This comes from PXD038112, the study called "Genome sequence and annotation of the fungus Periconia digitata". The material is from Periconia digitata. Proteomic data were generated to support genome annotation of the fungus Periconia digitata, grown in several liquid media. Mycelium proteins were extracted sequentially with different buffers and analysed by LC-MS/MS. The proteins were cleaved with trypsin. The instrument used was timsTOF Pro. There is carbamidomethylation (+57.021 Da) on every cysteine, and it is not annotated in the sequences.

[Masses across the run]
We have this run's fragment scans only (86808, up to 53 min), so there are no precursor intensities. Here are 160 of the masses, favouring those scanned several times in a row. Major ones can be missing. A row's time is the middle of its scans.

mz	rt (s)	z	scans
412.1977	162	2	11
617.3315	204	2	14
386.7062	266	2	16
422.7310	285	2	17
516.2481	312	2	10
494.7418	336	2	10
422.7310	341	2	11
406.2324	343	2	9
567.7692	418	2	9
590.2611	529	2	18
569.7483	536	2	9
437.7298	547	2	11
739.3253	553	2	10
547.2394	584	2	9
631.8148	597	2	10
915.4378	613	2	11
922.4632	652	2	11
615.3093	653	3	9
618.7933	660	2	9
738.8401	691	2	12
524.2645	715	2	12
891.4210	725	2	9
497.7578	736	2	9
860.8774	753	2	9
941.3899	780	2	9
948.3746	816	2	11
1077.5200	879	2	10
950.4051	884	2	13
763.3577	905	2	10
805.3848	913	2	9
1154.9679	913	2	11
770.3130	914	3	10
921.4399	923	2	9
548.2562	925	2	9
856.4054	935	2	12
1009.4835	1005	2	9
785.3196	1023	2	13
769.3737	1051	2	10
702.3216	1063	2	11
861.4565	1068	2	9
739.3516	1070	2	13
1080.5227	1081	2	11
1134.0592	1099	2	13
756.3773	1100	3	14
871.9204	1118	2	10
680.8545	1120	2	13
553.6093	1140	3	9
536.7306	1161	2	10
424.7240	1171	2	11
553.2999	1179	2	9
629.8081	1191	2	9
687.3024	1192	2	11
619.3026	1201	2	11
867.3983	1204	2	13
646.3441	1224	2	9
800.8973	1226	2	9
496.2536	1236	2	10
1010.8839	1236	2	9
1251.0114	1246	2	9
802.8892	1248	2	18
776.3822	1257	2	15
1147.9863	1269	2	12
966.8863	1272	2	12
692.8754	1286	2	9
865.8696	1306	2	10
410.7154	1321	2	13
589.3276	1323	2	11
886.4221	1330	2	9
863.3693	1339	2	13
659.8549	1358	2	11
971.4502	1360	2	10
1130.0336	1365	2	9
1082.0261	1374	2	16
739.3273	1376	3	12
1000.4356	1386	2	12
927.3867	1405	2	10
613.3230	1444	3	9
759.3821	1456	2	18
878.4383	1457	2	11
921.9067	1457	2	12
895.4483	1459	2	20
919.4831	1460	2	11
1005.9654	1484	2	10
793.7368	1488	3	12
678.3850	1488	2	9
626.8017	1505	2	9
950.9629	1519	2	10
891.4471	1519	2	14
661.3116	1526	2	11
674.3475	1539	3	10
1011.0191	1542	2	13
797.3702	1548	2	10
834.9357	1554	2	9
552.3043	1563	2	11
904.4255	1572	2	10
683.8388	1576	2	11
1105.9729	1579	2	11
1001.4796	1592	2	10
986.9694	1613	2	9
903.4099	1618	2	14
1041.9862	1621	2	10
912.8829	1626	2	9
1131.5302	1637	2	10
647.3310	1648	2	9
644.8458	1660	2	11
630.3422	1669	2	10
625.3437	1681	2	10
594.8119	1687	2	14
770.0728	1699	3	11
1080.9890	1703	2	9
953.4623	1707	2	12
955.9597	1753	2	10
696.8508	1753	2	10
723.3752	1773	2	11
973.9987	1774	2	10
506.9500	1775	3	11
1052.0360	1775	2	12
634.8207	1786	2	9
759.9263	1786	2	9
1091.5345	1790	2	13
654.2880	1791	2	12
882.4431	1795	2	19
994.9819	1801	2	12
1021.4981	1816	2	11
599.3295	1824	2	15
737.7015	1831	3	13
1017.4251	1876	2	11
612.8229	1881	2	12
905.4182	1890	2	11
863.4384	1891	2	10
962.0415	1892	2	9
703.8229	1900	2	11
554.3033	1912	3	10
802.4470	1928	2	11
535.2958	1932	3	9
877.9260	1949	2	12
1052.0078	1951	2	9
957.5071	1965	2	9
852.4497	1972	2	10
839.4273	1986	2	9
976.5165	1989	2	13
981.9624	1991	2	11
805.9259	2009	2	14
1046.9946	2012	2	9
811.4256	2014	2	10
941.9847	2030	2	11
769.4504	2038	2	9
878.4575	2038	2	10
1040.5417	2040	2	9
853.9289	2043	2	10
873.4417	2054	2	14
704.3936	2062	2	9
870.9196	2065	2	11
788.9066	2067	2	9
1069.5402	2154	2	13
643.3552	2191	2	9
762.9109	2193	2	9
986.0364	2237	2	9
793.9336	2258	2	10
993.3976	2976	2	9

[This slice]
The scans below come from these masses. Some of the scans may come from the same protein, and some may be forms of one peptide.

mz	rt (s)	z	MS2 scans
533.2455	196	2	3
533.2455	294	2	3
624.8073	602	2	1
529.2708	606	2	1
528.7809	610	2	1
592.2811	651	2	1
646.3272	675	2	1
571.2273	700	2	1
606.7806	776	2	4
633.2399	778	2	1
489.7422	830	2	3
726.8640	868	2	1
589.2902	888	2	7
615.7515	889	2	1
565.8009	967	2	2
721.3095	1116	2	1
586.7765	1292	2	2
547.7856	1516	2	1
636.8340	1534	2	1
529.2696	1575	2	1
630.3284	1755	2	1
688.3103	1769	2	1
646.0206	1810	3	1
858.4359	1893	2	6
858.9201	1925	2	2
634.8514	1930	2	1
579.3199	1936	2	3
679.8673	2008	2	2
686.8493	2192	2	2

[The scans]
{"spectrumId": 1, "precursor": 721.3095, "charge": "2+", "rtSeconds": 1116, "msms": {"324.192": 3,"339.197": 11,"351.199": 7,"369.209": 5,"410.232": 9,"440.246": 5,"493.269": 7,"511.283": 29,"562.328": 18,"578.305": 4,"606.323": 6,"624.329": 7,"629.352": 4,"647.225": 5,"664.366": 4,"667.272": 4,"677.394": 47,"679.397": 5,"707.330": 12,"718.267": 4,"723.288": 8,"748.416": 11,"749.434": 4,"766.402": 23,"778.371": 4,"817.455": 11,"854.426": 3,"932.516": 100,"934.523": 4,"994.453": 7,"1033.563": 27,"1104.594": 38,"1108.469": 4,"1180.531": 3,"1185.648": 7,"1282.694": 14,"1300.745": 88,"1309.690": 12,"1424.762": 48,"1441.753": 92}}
What each peak is:
ion	m/z
y6	707.330
y9	994.453
b6-NH3	647.225
b7-NH3	718.267
y10	1108.469
y7	778.371
Possible peptides:
- DFANDTAPYDGQK	highly likely

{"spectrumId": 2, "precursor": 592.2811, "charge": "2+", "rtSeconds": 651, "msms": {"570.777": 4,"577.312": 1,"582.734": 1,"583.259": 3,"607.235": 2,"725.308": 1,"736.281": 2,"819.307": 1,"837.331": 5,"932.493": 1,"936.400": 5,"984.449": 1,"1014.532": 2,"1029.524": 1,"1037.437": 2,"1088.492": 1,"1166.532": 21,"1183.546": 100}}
What each peak is: none
Possible peptides: unknown

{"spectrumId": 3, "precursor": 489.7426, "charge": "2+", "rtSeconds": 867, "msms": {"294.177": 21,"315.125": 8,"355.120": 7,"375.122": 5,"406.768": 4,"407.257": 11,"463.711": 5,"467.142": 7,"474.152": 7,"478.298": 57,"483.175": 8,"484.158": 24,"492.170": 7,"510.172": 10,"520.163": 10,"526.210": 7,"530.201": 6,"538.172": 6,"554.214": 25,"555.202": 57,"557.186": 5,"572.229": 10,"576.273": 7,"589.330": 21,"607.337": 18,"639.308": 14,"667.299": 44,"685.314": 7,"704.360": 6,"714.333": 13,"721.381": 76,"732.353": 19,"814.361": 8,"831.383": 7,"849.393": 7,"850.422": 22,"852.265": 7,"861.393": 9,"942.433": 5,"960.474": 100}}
What each peak is:
ion	m/z
y6	721.381
y4	478.298
b5-NH3	555.202
b6-H2O	667.299
b5-H2O	554.214
b4-NH3	484.158
y7	850.422
y5-H2O	589.330
y2	294.177
y5	607.337
y3	407.257
b5	572.229
b7-H2O	814.361
b4-H2O	483.175
internal NEA	315.125
b6	685.314
b3-NH3	355.120
y6-NH3	704.360
Possible peptides:
- QENEALFK	almost certain

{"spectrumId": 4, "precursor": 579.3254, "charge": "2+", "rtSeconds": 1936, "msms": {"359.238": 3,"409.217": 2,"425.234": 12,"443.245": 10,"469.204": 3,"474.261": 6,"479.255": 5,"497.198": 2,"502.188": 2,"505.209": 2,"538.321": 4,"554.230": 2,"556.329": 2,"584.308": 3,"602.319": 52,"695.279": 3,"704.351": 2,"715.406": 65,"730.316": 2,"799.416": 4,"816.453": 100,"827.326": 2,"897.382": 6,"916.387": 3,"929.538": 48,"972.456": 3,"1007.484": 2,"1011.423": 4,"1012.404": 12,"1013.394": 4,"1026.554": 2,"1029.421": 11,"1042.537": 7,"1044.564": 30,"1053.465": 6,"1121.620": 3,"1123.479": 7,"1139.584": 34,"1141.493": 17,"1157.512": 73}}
What each peak is:
ion	m/z
y7	816.453
y6	715.406
y5	602.319
y8	929.538
y9	1044.564
b4-H2O	425.234
b4	443.245
y4	474.261
b7	799.416
b5-H2O	538.321
y3	359.238
y5-H2O	584.308
b5	556.329
y9-H2O	1026.554
Possible peptides:
- IDITIQDALR	almost certain

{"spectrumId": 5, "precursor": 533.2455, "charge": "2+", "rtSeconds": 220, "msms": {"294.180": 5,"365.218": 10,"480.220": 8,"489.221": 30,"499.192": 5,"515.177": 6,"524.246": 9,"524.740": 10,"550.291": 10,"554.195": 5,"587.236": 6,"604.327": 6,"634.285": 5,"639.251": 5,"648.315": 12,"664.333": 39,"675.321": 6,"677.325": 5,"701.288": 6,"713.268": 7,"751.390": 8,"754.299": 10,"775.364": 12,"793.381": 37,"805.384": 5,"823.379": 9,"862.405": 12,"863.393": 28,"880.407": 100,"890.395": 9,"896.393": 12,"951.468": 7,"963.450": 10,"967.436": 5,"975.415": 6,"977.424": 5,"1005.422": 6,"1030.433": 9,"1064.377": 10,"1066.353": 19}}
What each peak is:
ion	m/z
y8	880.407
y6	664.333
y7	793.381
y9-NH3²⁺	489.221
y8-NH3	863.393
y8-H2O	862.405
y7-H2O	775.364
b8-H2O	754.299
precursor-NH3²⁺	524.740
y3	365.218
y5	550.291
precursor-H2O²⁺	524.246
b6	587.236
b7	701.288
y2	294.180
y9-NH3	977.424
Possible peptides:
- ANSENANAFK	almost certain

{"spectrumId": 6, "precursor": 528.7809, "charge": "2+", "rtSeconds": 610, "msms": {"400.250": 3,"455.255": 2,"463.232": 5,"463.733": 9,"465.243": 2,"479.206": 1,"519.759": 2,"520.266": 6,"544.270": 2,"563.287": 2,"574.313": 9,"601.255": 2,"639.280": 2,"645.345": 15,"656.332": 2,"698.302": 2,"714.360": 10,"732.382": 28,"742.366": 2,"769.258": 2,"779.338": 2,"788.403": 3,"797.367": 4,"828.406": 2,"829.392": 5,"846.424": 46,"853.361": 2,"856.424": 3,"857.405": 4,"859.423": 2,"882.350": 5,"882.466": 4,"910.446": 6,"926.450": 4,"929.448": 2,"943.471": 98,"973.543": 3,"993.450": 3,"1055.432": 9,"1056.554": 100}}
What each peak is:
ion	m/z
precursor	1056.554
y10	943.471
y9	846.424
y8	732.382
y7	645.345
y8-H2O	714.360
y6	574.313
y10-NH3²⁺	463.733
precursor-NH3²⁺	520.266
b10	910.446
y10-H2O²⁺	463.232
y9-NH3	829.392
y10-NH3	926.450
y4	400.250
b5-H2O	465.243
y9-H2O	828.406
Possible peptides:
- LPNSASSGPVK	almost certain

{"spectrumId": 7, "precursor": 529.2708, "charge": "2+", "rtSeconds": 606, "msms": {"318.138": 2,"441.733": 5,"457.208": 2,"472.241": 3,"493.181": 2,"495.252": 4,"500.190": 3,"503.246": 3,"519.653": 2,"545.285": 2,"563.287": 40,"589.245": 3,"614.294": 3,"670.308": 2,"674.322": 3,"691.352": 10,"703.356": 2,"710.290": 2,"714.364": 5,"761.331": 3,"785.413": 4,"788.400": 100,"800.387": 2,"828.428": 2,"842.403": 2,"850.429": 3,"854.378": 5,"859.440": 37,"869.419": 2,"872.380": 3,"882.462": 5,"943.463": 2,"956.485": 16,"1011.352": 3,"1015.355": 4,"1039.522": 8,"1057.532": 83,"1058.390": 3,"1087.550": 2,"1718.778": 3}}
What each peak is:
ion	m/z
y7	788.400
precursor	1057.532
y5	563.287
y8	859.440
y9	956.485
y6	691.352
b5	495.252
y6-NH3	674.322
y8-NH3	842.403
Possible peptides:
- TPAPQPGYAR	almost certain

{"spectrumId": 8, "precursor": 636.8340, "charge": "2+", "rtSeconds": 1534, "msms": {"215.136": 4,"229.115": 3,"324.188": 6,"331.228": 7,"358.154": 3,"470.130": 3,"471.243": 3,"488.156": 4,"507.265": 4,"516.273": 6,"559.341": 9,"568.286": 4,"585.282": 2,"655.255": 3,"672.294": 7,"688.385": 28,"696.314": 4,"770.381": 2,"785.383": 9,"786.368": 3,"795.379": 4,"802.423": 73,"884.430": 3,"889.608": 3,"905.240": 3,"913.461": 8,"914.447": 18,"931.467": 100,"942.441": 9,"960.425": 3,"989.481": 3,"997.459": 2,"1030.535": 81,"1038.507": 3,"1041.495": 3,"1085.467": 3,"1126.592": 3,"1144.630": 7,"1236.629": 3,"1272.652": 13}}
What each peak is:
ion	m/z
y8	931.467
y9	1030.535
y7	802.423
y6	688.385
y8-NH3	914.447
precursor	1272.652
b8	942.441
y5	559.341
y8-H2O	913.461
y3	331.228
b3-H2O	324.188
b6-H2O	696.314
y9-NH3²⁺	507.265
a2	215.136
internal ENED	488.156
b4	471.243
y10-NH3	1126.592
internal VE	229.115
b5	585.282
Possible peptides:
- ELVENEDLAIK	almost certain

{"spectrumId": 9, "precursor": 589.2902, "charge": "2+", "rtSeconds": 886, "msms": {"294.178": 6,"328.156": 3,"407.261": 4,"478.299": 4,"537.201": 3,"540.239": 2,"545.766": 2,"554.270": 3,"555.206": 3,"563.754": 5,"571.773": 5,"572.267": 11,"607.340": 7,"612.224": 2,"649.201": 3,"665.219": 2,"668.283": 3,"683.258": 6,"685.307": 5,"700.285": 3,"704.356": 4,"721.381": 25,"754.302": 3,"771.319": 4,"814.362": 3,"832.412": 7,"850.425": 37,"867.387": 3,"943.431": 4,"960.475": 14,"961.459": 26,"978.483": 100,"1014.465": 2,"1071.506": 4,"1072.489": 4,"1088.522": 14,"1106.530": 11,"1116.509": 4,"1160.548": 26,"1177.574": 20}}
Relative to scan 3, this peptide measures about 199.10 Da heavier. Shared peaks include scan 3's y2, y3, y4, y5, y6 and y7. Moved by the same mass: that scan's b5 to 771.319 (b7 here).
What each peak is:
ion	m/z
y8	978.483
y7	850.425
y8-NH3	961.459
y6	721.381
precursor	1177.574
y8-H2O	960.475
y9-H2O	1088.522
y9	1106.530
y7-H2O	832.412
y5	607.340
b6-NH3	683.258
y2	294.178
y6-NH3	704.356
y4	478.299
y3	407.261
b7	771.319
b8-NH3	867.387
b6	700.285
b3	328.156
b7-NH3	754.302
Possible peptides:
- AQQENEALFK	almost certain

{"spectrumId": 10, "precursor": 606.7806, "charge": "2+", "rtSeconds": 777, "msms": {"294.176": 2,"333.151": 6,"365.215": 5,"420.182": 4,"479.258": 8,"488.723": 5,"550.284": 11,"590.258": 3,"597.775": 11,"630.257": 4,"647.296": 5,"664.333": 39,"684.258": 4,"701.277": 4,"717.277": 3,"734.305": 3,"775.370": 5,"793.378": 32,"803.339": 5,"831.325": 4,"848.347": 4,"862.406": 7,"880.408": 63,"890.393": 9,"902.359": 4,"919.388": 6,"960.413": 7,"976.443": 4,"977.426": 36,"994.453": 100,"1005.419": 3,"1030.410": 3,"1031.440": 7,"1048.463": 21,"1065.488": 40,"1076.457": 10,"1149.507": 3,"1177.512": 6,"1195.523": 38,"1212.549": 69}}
Against scan 5, this peptide measures about 147.07 Da heavier. Shared peaks include that scan's y2, y3, y6, y7 and y8. Shifted by that mass: that scan's b6 to 734.305 (b7 here), b7 to 848.347 (b8 here).
What each peak is:
ion	m/z
y9	994.453
precursor	1212.549
y8	880.408
y10	1065.488
y6	664.333
y9-NH3	977.426
y7	793.378
y10-NH3	1048.463
precursor-H2O²⁺	597.775
y4	479.258
y8-H2O	862.406
b9	919.388
b3	333.151
y7-H2O	775.370
y3	365.215
y9-H2O²⁺	488.723
b9-NH3	902.359
b4	420.182
y9-H2O	976.443
b8-NH3	831.325
b8	848.347
b7-NH3	717.277
b7	734.305
y2	294.176
Possible peptides:
- FANSENANAFK	almost certain

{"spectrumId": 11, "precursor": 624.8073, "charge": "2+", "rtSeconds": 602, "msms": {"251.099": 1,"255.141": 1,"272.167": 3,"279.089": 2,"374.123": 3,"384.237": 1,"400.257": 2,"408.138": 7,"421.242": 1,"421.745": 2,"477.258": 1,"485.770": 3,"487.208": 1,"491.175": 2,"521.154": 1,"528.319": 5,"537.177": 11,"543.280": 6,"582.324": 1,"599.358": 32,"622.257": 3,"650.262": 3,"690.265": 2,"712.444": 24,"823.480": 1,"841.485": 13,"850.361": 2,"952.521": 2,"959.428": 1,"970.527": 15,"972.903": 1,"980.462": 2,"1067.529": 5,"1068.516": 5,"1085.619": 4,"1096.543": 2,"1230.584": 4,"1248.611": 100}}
What each peak is:
ion	m/z
precursor	1248.611
y5	599.358
y6	712.444
y8	970.527
y7	841.485
b4	537.177
b3	408.138
y9²⁺	543.280
y4	528.319
y9-H2O	1067.529
y9-NH3	1068.516
b5	650.262
y2	272.167
y8²⁺	485.770
y8-H2O	952.521
a2	251.099
y7-H2O	823.480
y8-NH3²⁺	477.258
b8-H2O	959.428
y7²⁺	421.242
y2-NH3	255.141
y5-NH3	582.324
Possible peptides:
- YDEEIAQKPR	almost certain

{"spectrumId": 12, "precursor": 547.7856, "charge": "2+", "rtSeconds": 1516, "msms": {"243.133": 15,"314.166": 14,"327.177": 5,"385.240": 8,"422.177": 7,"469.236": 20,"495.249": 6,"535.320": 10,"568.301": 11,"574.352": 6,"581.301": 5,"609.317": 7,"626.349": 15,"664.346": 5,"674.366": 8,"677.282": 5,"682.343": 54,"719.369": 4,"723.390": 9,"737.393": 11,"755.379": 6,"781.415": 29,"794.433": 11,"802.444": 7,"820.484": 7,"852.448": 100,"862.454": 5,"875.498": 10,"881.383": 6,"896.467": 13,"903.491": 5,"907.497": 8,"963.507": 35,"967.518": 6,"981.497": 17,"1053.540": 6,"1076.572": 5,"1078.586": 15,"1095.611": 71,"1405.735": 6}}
What each peak is:
ion	m/z
y8	852.448
y6	682.343
y7	781.415
y4	469.236
y9	981.497
b6	626.349
b2	243.133
b3	314.166
y5	568.301
b6-NH3	609.317
y6-H2O	664.346
Possible peptides:
- LEAVNVIEAH	almost certain

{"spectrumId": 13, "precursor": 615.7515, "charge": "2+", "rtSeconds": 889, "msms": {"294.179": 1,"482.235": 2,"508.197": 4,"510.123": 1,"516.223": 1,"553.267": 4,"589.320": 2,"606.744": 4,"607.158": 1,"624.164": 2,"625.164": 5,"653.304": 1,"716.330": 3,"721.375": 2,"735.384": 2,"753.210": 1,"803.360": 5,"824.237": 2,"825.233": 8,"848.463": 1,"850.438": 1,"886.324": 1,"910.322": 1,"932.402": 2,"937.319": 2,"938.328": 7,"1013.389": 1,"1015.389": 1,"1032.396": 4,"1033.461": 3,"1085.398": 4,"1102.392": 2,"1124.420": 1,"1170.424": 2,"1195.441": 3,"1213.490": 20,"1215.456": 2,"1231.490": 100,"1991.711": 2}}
What each peak is:
ion	m/z
precursor-H2O²⁺	606.744
b8	937.319
b5	624.164
y6	721.375
b7	824.237
y8-H2O	1013.389
y7-NH3	886.324
b6	753.210
y2	294.179
b4	510.123
Possible peptides:
- AQQENEALFK + an iron(III) ion in place of three protons (+52.911 Da) (site open)	about even

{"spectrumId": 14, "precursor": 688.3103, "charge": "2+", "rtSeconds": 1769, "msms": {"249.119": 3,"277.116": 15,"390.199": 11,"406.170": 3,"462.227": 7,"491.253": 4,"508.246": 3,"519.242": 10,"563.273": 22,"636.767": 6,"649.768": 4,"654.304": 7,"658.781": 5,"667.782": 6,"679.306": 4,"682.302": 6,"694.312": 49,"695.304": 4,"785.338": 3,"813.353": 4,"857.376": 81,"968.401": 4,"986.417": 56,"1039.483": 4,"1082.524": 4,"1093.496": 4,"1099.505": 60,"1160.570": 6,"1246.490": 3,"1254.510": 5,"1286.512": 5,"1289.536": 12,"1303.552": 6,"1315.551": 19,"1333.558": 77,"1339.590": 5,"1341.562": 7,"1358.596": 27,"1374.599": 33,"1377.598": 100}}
What each peak is:
ion	m/z
y7	857.376
y9	1099.505
y8	986.417
y6	694.312
y5	563.273
b2	277.116
b3	390.199
b4	519.242
a5	654.304
y4	462.227
b5	682.302
precursor-H2O²⁺	679.306
y8-H2O	968.401
a2	249.119
Possible peptides:
- FELEYMTSEAR	almost certain

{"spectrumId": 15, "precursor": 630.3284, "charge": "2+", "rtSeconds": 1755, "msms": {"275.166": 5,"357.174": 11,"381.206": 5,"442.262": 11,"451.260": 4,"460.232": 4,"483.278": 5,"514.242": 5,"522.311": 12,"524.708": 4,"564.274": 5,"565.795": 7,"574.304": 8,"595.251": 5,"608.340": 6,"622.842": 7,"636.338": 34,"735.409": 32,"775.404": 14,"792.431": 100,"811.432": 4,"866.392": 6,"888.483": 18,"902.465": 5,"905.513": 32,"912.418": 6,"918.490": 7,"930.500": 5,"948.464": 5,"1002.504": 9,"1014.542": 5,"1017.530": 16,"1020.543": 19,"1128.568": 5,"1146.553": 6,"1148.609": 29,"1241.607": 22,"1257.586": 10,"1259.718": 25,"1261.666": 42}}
What each peak is:
ion	m/z
y7	888.483
y8	1017.530
y6	775.404
y2	275.166
y9-H2O	1128.568
Possible peptides:
- IEEINSWLQK	highly likely

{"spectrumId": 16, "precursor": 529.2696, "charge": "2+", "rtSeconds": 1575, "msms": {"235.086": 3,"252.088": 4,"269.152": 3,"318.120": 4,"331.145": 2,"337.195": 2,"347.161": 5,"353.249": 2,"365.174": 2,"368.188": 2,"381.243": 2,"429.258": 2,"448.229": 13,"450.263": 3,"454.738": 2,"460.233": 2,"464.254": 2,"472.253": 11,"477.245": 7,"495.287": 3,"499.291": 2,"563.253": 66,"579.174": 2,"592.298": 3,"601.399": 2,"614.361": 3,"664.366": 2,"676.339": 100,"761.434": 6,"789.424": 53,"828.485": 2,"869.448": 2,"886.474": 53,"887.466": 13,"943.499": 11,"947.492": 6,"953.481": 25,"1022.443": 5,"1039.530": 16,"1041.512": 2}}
What each peak is:
ion	m/z
y5	676.339
y4	563.253
y7	886.474
y6	789.424
y3	448.229
y8	943.499
y8²⁺	472.253
y2-NH3	318.120
b6-H2O	592.298
b5	495.287
y7-NH3	869.448
b4-NH3	365.174
Possible peptides:
- NGPLIDLCR	almost certain

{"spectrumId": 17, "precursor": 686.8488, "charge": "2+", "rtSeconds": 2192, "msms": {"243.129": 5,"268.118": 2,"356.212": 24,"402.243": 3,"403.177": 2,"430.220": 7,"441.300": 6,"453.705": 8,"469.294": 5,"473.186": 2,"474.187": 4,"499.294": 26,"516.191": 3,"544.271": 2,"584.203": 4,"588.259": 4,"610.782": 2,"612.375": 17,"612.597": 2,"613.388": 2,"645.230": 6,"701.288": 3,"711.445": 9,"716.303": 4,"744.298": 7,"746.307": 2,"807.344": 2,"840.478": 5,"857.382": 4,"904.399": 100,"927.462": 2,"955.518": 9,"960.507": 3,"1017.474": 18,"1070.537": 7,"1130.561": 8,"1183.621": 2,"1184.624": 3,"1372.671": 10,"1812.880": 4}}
What each peak is:
ion	m/z
y8	904.399
b3	356.212
y9	1017.474
y10	1130.561
y4	430.220
a4	441.300
b2	243.129
b4	469.294
y7	807.344
Possible peptides:
- LELLPFDDPEGK	highly likely

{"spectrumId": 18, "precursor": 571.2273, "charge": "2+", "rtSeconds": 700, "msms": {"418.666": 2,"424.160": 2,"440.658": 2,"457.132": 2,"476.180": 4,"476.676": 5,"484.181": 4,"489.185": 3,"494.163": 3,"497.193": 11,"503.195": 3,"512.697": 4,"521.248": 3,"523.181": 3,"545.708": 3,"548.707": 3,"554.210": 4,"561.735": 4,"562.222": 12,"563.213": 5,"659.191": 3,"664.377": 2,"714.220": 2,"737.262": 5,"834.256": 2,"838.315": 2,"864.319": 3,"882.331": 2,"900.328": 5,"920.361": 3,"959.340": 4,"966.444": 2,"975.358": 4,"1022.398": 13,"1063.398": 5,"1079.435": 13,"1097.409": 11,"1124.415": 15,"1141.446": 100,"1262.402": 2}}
What each peak is: none
Possible peptides: none found

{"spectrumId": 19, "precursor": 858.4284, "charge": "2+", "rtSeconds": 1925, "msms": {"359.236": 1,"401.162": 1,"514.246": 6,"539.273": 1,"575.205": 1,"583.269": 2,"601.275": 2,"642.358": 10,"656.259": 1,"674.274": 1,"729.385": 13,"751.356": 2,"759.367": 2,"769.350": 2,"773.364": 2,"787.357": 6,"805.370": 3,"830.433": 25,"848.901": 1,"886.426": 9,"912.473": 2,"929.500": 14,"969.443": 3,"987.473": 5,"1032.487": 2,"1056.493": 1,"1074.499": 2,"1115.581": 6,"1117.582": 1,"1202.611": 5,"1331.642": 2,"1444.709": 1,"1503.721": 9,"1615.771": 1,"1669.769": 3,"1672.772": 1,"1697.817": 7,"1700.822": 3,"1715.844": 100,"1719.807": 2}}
What each peak is:
ion	m/z
precursor	1715.844
y8	830.433
y9	929.500
y7	729.385
y6	642.358
y14	1503.721
b8	886.426
b7	787.357
b5	514.246
y10	1115.581
y11	1202.611
b9	987.473
b7-H2O	769.350
b6	601.275
b10	1074.499
a7	759.367
y9-NH3	912.473
y12	1331.642
b6-H2O	583.269
y3	359.236
b10-H2O	1056.493
Possible peptides:
- VIDGESWVTSPADIAR	almost certain

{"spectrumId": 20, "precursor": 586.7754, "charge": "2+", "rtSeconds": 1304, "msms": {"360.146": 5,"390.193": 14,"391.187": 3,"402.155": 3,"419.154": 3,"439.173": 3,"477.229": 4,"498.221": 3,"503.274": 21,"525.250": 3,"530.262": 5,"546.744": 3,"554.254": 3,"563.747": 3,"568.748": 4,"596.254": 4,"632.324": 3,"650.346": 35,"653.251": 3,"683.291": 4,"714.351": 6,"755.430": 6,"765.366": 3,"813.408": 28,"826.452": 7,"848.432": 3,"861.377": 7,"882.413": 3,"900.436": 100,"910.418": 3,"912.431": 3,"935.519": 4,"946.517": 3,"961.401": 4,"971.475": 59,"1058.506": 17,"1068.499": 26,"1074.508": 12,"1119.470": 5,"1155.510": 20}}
What each peak is:
ion	m/z
y8	900.436
y9	971.475
y6	650.346
y7	813.408
y5	503.274
y10	1058.506
y4	390.193
b4	360.146
y9-H2O²⁺	477.229
y8-H2O	882.413
y6-H2O	632.324
b6-NH3	653.251
Possible peptides:
- NSASYFLGDAK	almost certain

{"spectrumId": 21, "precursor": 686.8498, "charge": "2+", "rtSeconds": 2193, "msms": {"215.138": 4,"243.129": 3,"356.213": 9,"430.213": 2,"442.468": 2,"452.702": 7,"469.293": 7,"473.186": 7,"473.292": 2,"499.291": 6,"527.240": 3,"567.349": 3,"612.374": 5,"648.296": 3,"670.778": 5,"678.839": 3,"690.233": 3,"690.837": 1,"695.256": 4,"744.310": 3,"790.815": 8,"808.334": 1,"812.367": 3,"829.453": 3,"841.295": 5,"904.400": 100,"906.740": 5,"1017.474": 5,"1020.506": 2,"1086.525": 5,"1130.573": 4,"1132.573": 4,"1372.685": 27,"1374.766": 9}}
The same precursor as scan 17 and at about the same time. Shared peaks include scan 17's b2, b3, b4, y8, y9 and y10.
What each peak is:
ion	m/z
y8	904.400
precursor	1372.685
b3	356.213
y8²⁺	452.702
b4	469.293
y9	1017.474
a2	215.138
y10	1130.573
y5-H2O	527.240
b2	243.129
Possible peptides:
- LELLPFDDPEGK	highly likely

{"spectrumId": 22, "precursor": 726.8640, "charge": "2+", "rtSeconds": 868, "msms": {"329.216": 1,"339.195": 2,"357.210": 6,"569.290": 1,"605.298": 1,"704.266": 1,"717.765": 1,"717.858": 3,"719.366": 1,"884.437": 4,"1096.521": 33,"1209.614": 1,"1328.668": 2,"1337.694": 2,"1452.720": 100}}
What each peak is:
ion	m/z
precursor	1452.720
y10	1096.521
b3	357.210
y8	884.437
precursor-H2O²⁺	717.858
y12	1337.694
b3-H2O	339.195
y11	1209.614
b5	569.290
y11²⁺	605.298
a3	329.216
Possible peptides:
- DKIPDGTSTTVYR	highly likely

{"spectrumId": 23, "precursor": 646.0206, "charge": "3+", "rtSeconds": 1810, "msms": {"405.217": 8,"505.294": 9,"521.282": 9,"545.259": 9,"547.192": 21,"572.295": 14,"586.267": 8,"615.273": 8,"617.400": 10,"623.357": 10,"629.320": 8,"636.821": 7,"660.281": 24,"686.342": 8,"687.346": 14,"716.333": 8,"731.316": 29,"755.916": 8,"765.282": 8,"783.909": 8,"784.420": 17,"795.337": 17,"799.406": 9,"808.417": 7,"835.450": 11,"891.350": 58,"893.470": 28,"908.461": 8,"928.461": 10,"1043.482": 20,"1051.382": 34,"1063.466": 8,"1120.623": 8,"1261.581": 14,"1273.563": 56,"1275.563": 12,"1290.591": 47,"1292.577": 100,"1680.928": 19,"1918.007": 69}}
What each peak is:
ion	m/z
y4	572.295
b6	623.357
Possible peptides:
- KTPAPQPGYARPVM[Oxidation]IHR isolated at M+1	about even

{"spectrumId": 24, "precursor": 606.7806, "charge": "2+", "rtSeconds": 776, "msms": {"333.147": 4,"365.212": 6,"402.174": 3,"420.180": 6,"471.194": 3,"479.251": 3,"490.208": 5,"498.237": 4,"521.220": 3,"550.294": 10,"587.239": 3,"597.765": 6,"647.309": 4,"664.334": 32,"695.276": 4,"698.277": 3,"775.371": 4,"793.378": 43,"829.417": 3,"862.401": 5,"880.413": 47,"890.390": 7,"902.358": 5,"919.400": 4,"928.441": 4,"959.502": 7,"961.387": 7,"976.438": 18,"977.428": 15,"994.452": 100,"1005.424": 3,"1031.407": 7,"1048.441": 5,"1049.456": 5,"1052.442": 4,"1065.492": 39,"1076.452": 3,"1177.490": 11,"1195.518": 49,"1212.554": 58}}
Same precursor as scan 10 and at about the same time. Recurring here: that scan's b9, y3, y4, y6, y7, y8, y9 and y10.
What each peak is:
ion	m/z
y9	994.452
precursor	1212.554
y8	880.413
y7	793.378
y10	1065.492
y6	664.334
y9-H2O	976.438
y9-NH3	977.428
y5	550.294
precursor-H2O²⁺	597.765
b4	420.180
y3	365.212
y8-H2O	862.401
b10-H2O	1048.441
b9-NH3	902.358
y7-H2O	775.371
b9	919.400
y6-NH3	647.309
b3	333.147
b4-H2O	402.174
y4	479.251
Possible peptides:
- FANSENANAFK	almost certain

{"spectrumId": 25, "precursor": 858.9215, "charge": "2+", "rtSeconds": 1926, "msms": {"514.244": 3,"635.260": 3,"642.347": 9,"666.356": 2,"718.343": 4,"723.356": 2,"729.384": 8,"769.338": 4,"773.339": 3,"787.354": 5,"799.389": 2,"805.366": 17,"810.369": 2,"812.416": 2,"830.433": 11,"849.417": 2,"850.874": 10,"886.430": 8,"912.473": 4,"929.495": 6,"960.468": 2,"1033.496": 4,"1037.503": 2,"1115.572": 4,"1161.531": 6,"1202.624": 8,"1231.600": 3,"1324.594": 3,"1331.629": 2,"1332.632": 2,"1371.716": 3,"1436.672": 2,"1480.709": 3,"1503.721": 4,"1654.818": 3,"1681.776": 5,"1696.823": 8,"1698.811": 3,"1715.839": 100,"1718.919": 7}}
What each peak is:
ion	m/z
precursor	1715.839
y8	830.433
y6	642.347
y7	729.384
y11	1202.624
b8	886.430
y9	929.495
b7	787.354
y10	1115.572
b7-H2O	769.338
y14	1503.721
y9-NH3	912.473
b5	514.244
y12+i	1332.632
precursor-H2O²⁺	849.417
y12	1331.629
y8-H2O	812.416
Possible peptides:
- VIDGESWVTSPADIAR isolated at M+1	highly likely

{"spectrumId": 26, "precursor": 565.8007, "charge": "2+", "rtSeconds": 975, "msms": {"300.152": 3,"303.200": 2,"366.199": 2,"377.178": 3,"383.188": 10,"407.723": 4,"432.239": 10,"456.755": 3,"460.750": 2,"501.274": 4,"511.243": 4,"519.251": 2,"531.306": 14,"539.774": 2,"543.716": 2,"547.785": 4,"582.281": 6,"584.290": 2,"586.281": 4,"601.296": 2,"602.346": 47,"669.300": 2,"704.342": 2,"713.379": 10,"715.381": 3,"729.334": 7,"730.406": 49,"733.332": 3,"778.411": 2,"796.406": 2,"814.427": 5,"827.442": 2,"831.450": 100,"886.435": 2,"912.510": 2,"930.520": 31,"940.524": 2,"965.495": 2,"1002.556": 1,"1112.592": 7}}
What each peak is:
ion	m/z
y8	831.450
y7	730.406
y6	602.346
y9	930.520
y5	531.306
b4-H2O	383.188
y7-NH3	713.379
y4	432.239
b6-H2O	582.281
y8-NH3	814.427
y10²⁺	501.274
b5-H2O	511.243
y8-NH3²⁺	407.723
b3	300.152
y9-H2O²⁺	456.755
y9-H2O	912.510
y3	303.200
Possible peptides:
- EAVTQAVEGVK	almost certain

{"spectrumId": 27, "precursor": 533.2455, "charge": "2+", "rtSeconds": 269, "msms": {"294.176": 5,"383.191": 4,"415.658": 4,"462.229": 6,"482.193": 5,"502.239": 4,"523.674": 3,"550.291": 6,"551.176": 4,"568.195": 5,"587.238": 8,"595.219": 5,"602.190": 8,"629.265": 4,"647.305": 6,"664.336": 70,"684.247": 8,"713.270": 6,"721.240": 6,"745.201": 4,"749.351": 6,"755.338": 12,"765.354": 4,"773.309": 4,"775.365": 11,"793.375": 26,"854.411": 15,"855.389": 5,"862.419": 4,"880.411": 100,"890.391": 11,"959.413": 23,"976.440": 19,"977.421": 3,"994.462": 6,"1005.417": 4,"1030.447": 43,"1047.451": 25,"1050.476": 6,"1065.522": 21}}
Same precursor as scan 5. Recurring here: scan 5's b6, y2, y5, y6, y7 and y8.
What each peak is:
ion	m/z
y8	880.411
y6	664.336
y7	793.375
y9-H2O	976.440
y7-H2O	775.365
b6	587.238
b7-NH3	684.247
y9	994.462
y6-NH3	647.305
y5	550.291
y4-NH3	462.229
y2	294.176
y9-NH3	977.421
Possible peptides:
- ANSENANAFK	almost certain

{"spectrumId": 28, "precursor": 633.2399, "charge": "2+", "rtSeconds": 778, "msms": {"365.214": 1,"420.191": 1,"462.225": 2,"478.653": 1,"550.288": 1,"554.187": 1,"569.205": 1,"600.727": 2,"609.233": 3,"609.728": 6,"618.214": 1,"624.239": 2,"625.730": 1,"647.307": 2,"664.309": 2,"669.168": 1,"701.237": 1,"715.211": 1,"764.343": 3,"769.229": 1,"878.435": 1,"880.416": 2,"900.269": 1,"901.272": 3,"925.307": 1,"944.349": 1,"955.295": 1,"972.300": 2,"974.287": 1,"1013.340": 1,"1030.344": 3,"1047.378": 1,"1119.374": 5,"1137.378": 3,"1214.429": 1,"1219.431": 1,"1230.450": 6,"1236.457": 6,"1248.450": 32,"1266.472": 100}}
What each peak is:
ion	m/z
b10	1119.374
b8	901.272
y9-NH3	1030.344
y6-NH3	647.307
b9	972.300
precursor-H2O²⁺	624.239
y9	1047.378
y5	550.288
y3	365.214
b4	420.191
Possible peptides:
- FANSENANAFK with an iron(III) ion in place of three protons (+52.911 Da); the site is not settled	about even

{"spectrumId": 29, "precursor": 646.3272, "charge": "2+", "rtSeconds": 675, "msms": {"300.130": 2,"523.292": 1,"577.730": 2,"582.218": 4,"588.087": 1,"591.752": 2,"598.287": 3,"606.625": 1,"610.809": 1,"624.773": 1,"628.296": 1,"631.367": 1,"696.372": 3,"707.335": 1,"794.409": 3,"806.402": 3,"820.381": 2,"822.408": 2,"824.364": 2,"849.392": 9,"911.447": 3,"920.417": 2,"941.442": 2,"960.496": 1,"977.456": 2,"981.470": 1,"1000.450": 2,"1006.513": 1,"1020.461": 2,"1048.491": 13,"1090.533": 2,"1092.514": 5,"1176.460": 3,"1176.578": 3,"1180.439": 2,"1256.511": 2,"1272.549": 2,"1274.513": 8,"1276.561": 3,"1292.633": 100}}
What each peak is:
ion	m/z
b9	1048.491
b7	849.392
y9	1092.514
b10	1176.578
y8-H2O	911.447
y10²⁺	610.809
Possible peptides:
- AKYDEEIAQKP	almost certain

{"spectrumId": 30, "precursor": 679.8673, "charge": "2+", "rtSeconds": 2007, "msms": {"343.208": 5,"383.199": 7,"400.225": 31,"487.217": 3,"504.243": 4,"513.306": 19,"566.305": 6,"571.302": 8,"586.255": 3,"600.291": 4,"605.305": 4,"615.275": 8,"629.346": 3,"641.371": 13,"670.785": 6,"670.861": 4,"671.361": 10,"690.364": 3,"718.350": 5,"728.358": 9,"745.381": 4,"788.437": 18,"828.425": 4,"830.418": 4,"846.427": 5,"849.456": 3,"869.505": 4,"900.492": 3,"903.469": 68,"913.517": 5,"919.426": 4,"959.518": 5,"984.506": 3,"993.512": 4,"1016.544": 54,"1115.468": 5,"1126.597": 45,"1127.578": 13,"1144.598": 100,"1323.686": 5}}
What each peak is:
ion	m/z
y9	1144.598
y7	903.469
y8	1016.544
y9-H2O	1126.597
y3	400.225
y4	513.306
y6	788.437
y9-NH3	1127.578
y5	641.371
precursor-NH3²⁺	671.361
b5	571.302
y3-NH3	383.199
b7	846.427
b8	959.518
b7-H2O	828.425
precursor-H2O²⁺	670.861
internal QLDF	504.243
y10²⁺	629.346
Possible peptides:
- TIQLDFQLPQR	almost certain

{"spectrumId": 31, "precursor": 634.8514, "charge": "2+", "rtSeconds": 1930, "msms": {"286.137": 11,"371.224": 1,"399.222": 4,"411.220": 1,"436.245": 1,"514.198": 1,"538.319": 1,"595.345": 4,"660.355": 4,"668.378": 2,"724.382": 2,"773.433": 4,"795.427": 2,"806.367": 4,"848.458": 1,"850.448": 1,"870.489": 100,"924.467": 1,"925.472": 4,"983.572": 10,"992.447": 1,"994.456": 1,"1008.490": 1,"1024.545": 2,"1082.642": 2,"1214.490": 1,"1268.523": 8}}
What each peak is:
ion	m/z
y8	870.489
b3	286.137
y9	983.572
internal PLAEAI	595.345
y7	773.433
y6	660.355
b4	399.222
y10	1082.642
y3-H2O	371.224
internal PLAE	411.220
Possible peptides:
- GEVIPLAEAIEK	highly likely

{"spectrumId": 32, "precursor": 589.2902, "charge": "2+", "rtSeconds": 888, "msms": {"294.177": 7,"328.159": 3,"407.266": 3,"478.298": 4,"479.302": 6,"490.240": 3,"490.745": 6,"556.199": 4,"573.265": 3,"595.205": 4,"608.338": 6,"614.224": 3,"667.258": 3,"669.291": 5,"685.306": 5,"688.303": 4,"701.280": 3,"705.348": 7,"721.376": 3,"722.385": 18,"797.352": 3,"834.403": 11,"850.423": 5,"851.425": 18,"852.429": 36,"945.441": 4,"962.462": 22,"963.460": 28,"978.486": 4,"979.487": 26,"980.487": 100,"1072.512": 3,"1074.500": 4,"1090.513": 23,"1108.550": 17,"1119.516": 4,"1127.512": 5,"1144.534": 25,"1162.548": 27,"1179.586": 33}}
The same precursor as scan 9 and at about the same time. Shared peaks include that scan's b3, y2, y3, y4, y6, y7 and y8.
What each peak is:
ion	m/z
y2	294.177
y7	850.423
y4	478.298
y8	978.486
y3	407.266
y6	721.376
b3	328.159
Possible peptides:
- AQQENEALFK	highly likely

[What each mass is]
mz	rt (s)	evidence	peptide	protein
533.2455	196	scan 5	ANSENANAFK	RanBD1 domain-containing protein (A0A9W4XTZ3)
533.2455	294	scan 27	ANSENANAFK	RanBD1 domain-containing protein (A0A9W4XTZ3)
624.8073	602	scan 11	YDEEIAQKPR	threonine--tRNA ligase (A0A9W4UN39)
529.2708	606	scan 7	TPAPQPGYAR	threonine--tRNA ligase (A0A9W4UN39)
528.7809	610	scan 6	LPNSASSGPVK	Autophagy-related protein 18 (A0A9W4U682)
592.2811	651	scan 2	no label	-
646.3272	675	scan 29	AKYDEEIAQKP	threonine--tRNA ligase (A0A9W4UN39)
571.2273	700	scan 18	no label	-
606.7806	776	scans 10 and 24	FANSENANAFK	RanBD1 domain-containing protein (A0A9W4XTZ3)
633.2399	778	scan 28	FANSENANAFK, carrying an iron(III) ion in place of three protons (+52.911 Da) at an undetermined site (only a guess)	RanBD1 domain-containing protein (A0A9W4XTZ3), if the peptide is right
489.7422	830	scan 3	QENEALFK	RanBD1 domain-containing protein (A0A9W4XTZ3)
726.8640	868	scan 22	DKIPDGTSTTVYR	threonine--tRNA ligase (A0A9W4UN39)
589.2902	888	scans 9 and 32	AQQENEALFK	RanBD1 domain-containing protein (A0A9W4XTZ3)
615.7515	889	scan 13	AQQENEALFK, carrying an iron(III) ion in place of three protons (+52.911 Da) at an undetermined site (only a guess)	RanBD1 domain-containing protein (A0A9W4XTZ3), if the peptide is right
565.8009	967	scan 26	EAVTQAVEGVK	threonine--tRNA ligase (A0A9W4UN39)
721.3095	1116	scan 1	DFANDTAPYDGQK	RNA ligase/cyclic nucleotide phosphodiesterase (A0A9W4UIW9)
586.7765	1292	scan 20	NSASYFLGDAK	threonine--tRNA ligase (A0A9W4UN39)
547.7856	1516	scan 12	LEAVNVIEAH	Autophagy-related protein 18 (A0A9W4U682)
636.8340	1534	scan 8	ELVENEDLAIK	threonine--tRNA ligase (A0A9W4UN39)
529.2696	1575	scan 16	NGPLIDLCR	threonine--tRNA ligase (A0A9W4UN39)
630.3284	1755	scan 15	IEEINSWLQK	RNA ligase/cyclic nucleotide phosphodiesterase (A0A9W4UIW9)
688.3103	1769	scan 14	FELEYMTSEAR	threonine--tRNA ligase (A0A9W4UN39)
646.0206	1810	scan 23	KTPAPQPGYARPVM[Oxidation]IHR isolated at M+1 (uncertain)	threonine--tRNA ligase (A0A9W4UN39), if the peptide is right
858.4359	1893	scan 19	VIDGESWVTSPADIAR	threonine--tRNA ligase (A0A9W4UN39)
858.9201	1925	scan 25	VIDGESWVTSPADIAR isolated at M+1	threonine--tRNA ligase (A0A9W4UN39)
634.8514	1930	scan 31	GEVIPLAEAIEK	threonine--tRNA ligase (A0A9W4UN39)
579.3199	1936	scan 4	IDITIQDALR	threonine--tRNA ligase (A0A9W4UN39)
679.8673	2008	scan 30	TIQLDFQLPQR	threonine--tRNA ligase (A0A9W4UN39)
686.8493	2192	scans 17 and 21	LELLPFDDPEGK	threonine--tRNA ligase (A0A9W4UN39)

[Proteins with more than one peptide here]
- Scans 1 and 15: 2 peptides of RNA ligase/cyclic nucleotide phosphodiesterase (PDIGIT_LOCUS8590, A0A9W4UIW9). These scans cover residues 245-257 and 265-274 of its 320 residues.
- Scans 3, 5, 9, 10, 24, 27 and 32: 4 peptides of RanBD1 domain-containing protein (PDIGIT_LOCUS5797, A0A9W4XTZ3). These scans cover residues 226-236 and 242-251 of its 254 residues. Scans 13 and 28 may belong here too.
- Scans 4, 7, 8, 11, 14, 16, 17, 19, 20, 21, 22, 25, 26, 29, 30 and 31: 14 peptides of threonine--tRNA ligase (PDIGIT_LOCUS12153, A0A9W4UN39). These scans cover residues 7-17, 65-76, 88-103, 140-151, 244-265, 283-293, 551-560, 567-588, 610-620, 622-631 and 745-756 of its 770 residues. Scan 23 may belong here too.
- Scans 6 and 12: 2 peptides of Autophagy-related protein 18 (PDIGIT_LOCUS1948, A0A9W4U682). These scans cover residues 178-187 and 363-373 of its 431 residues.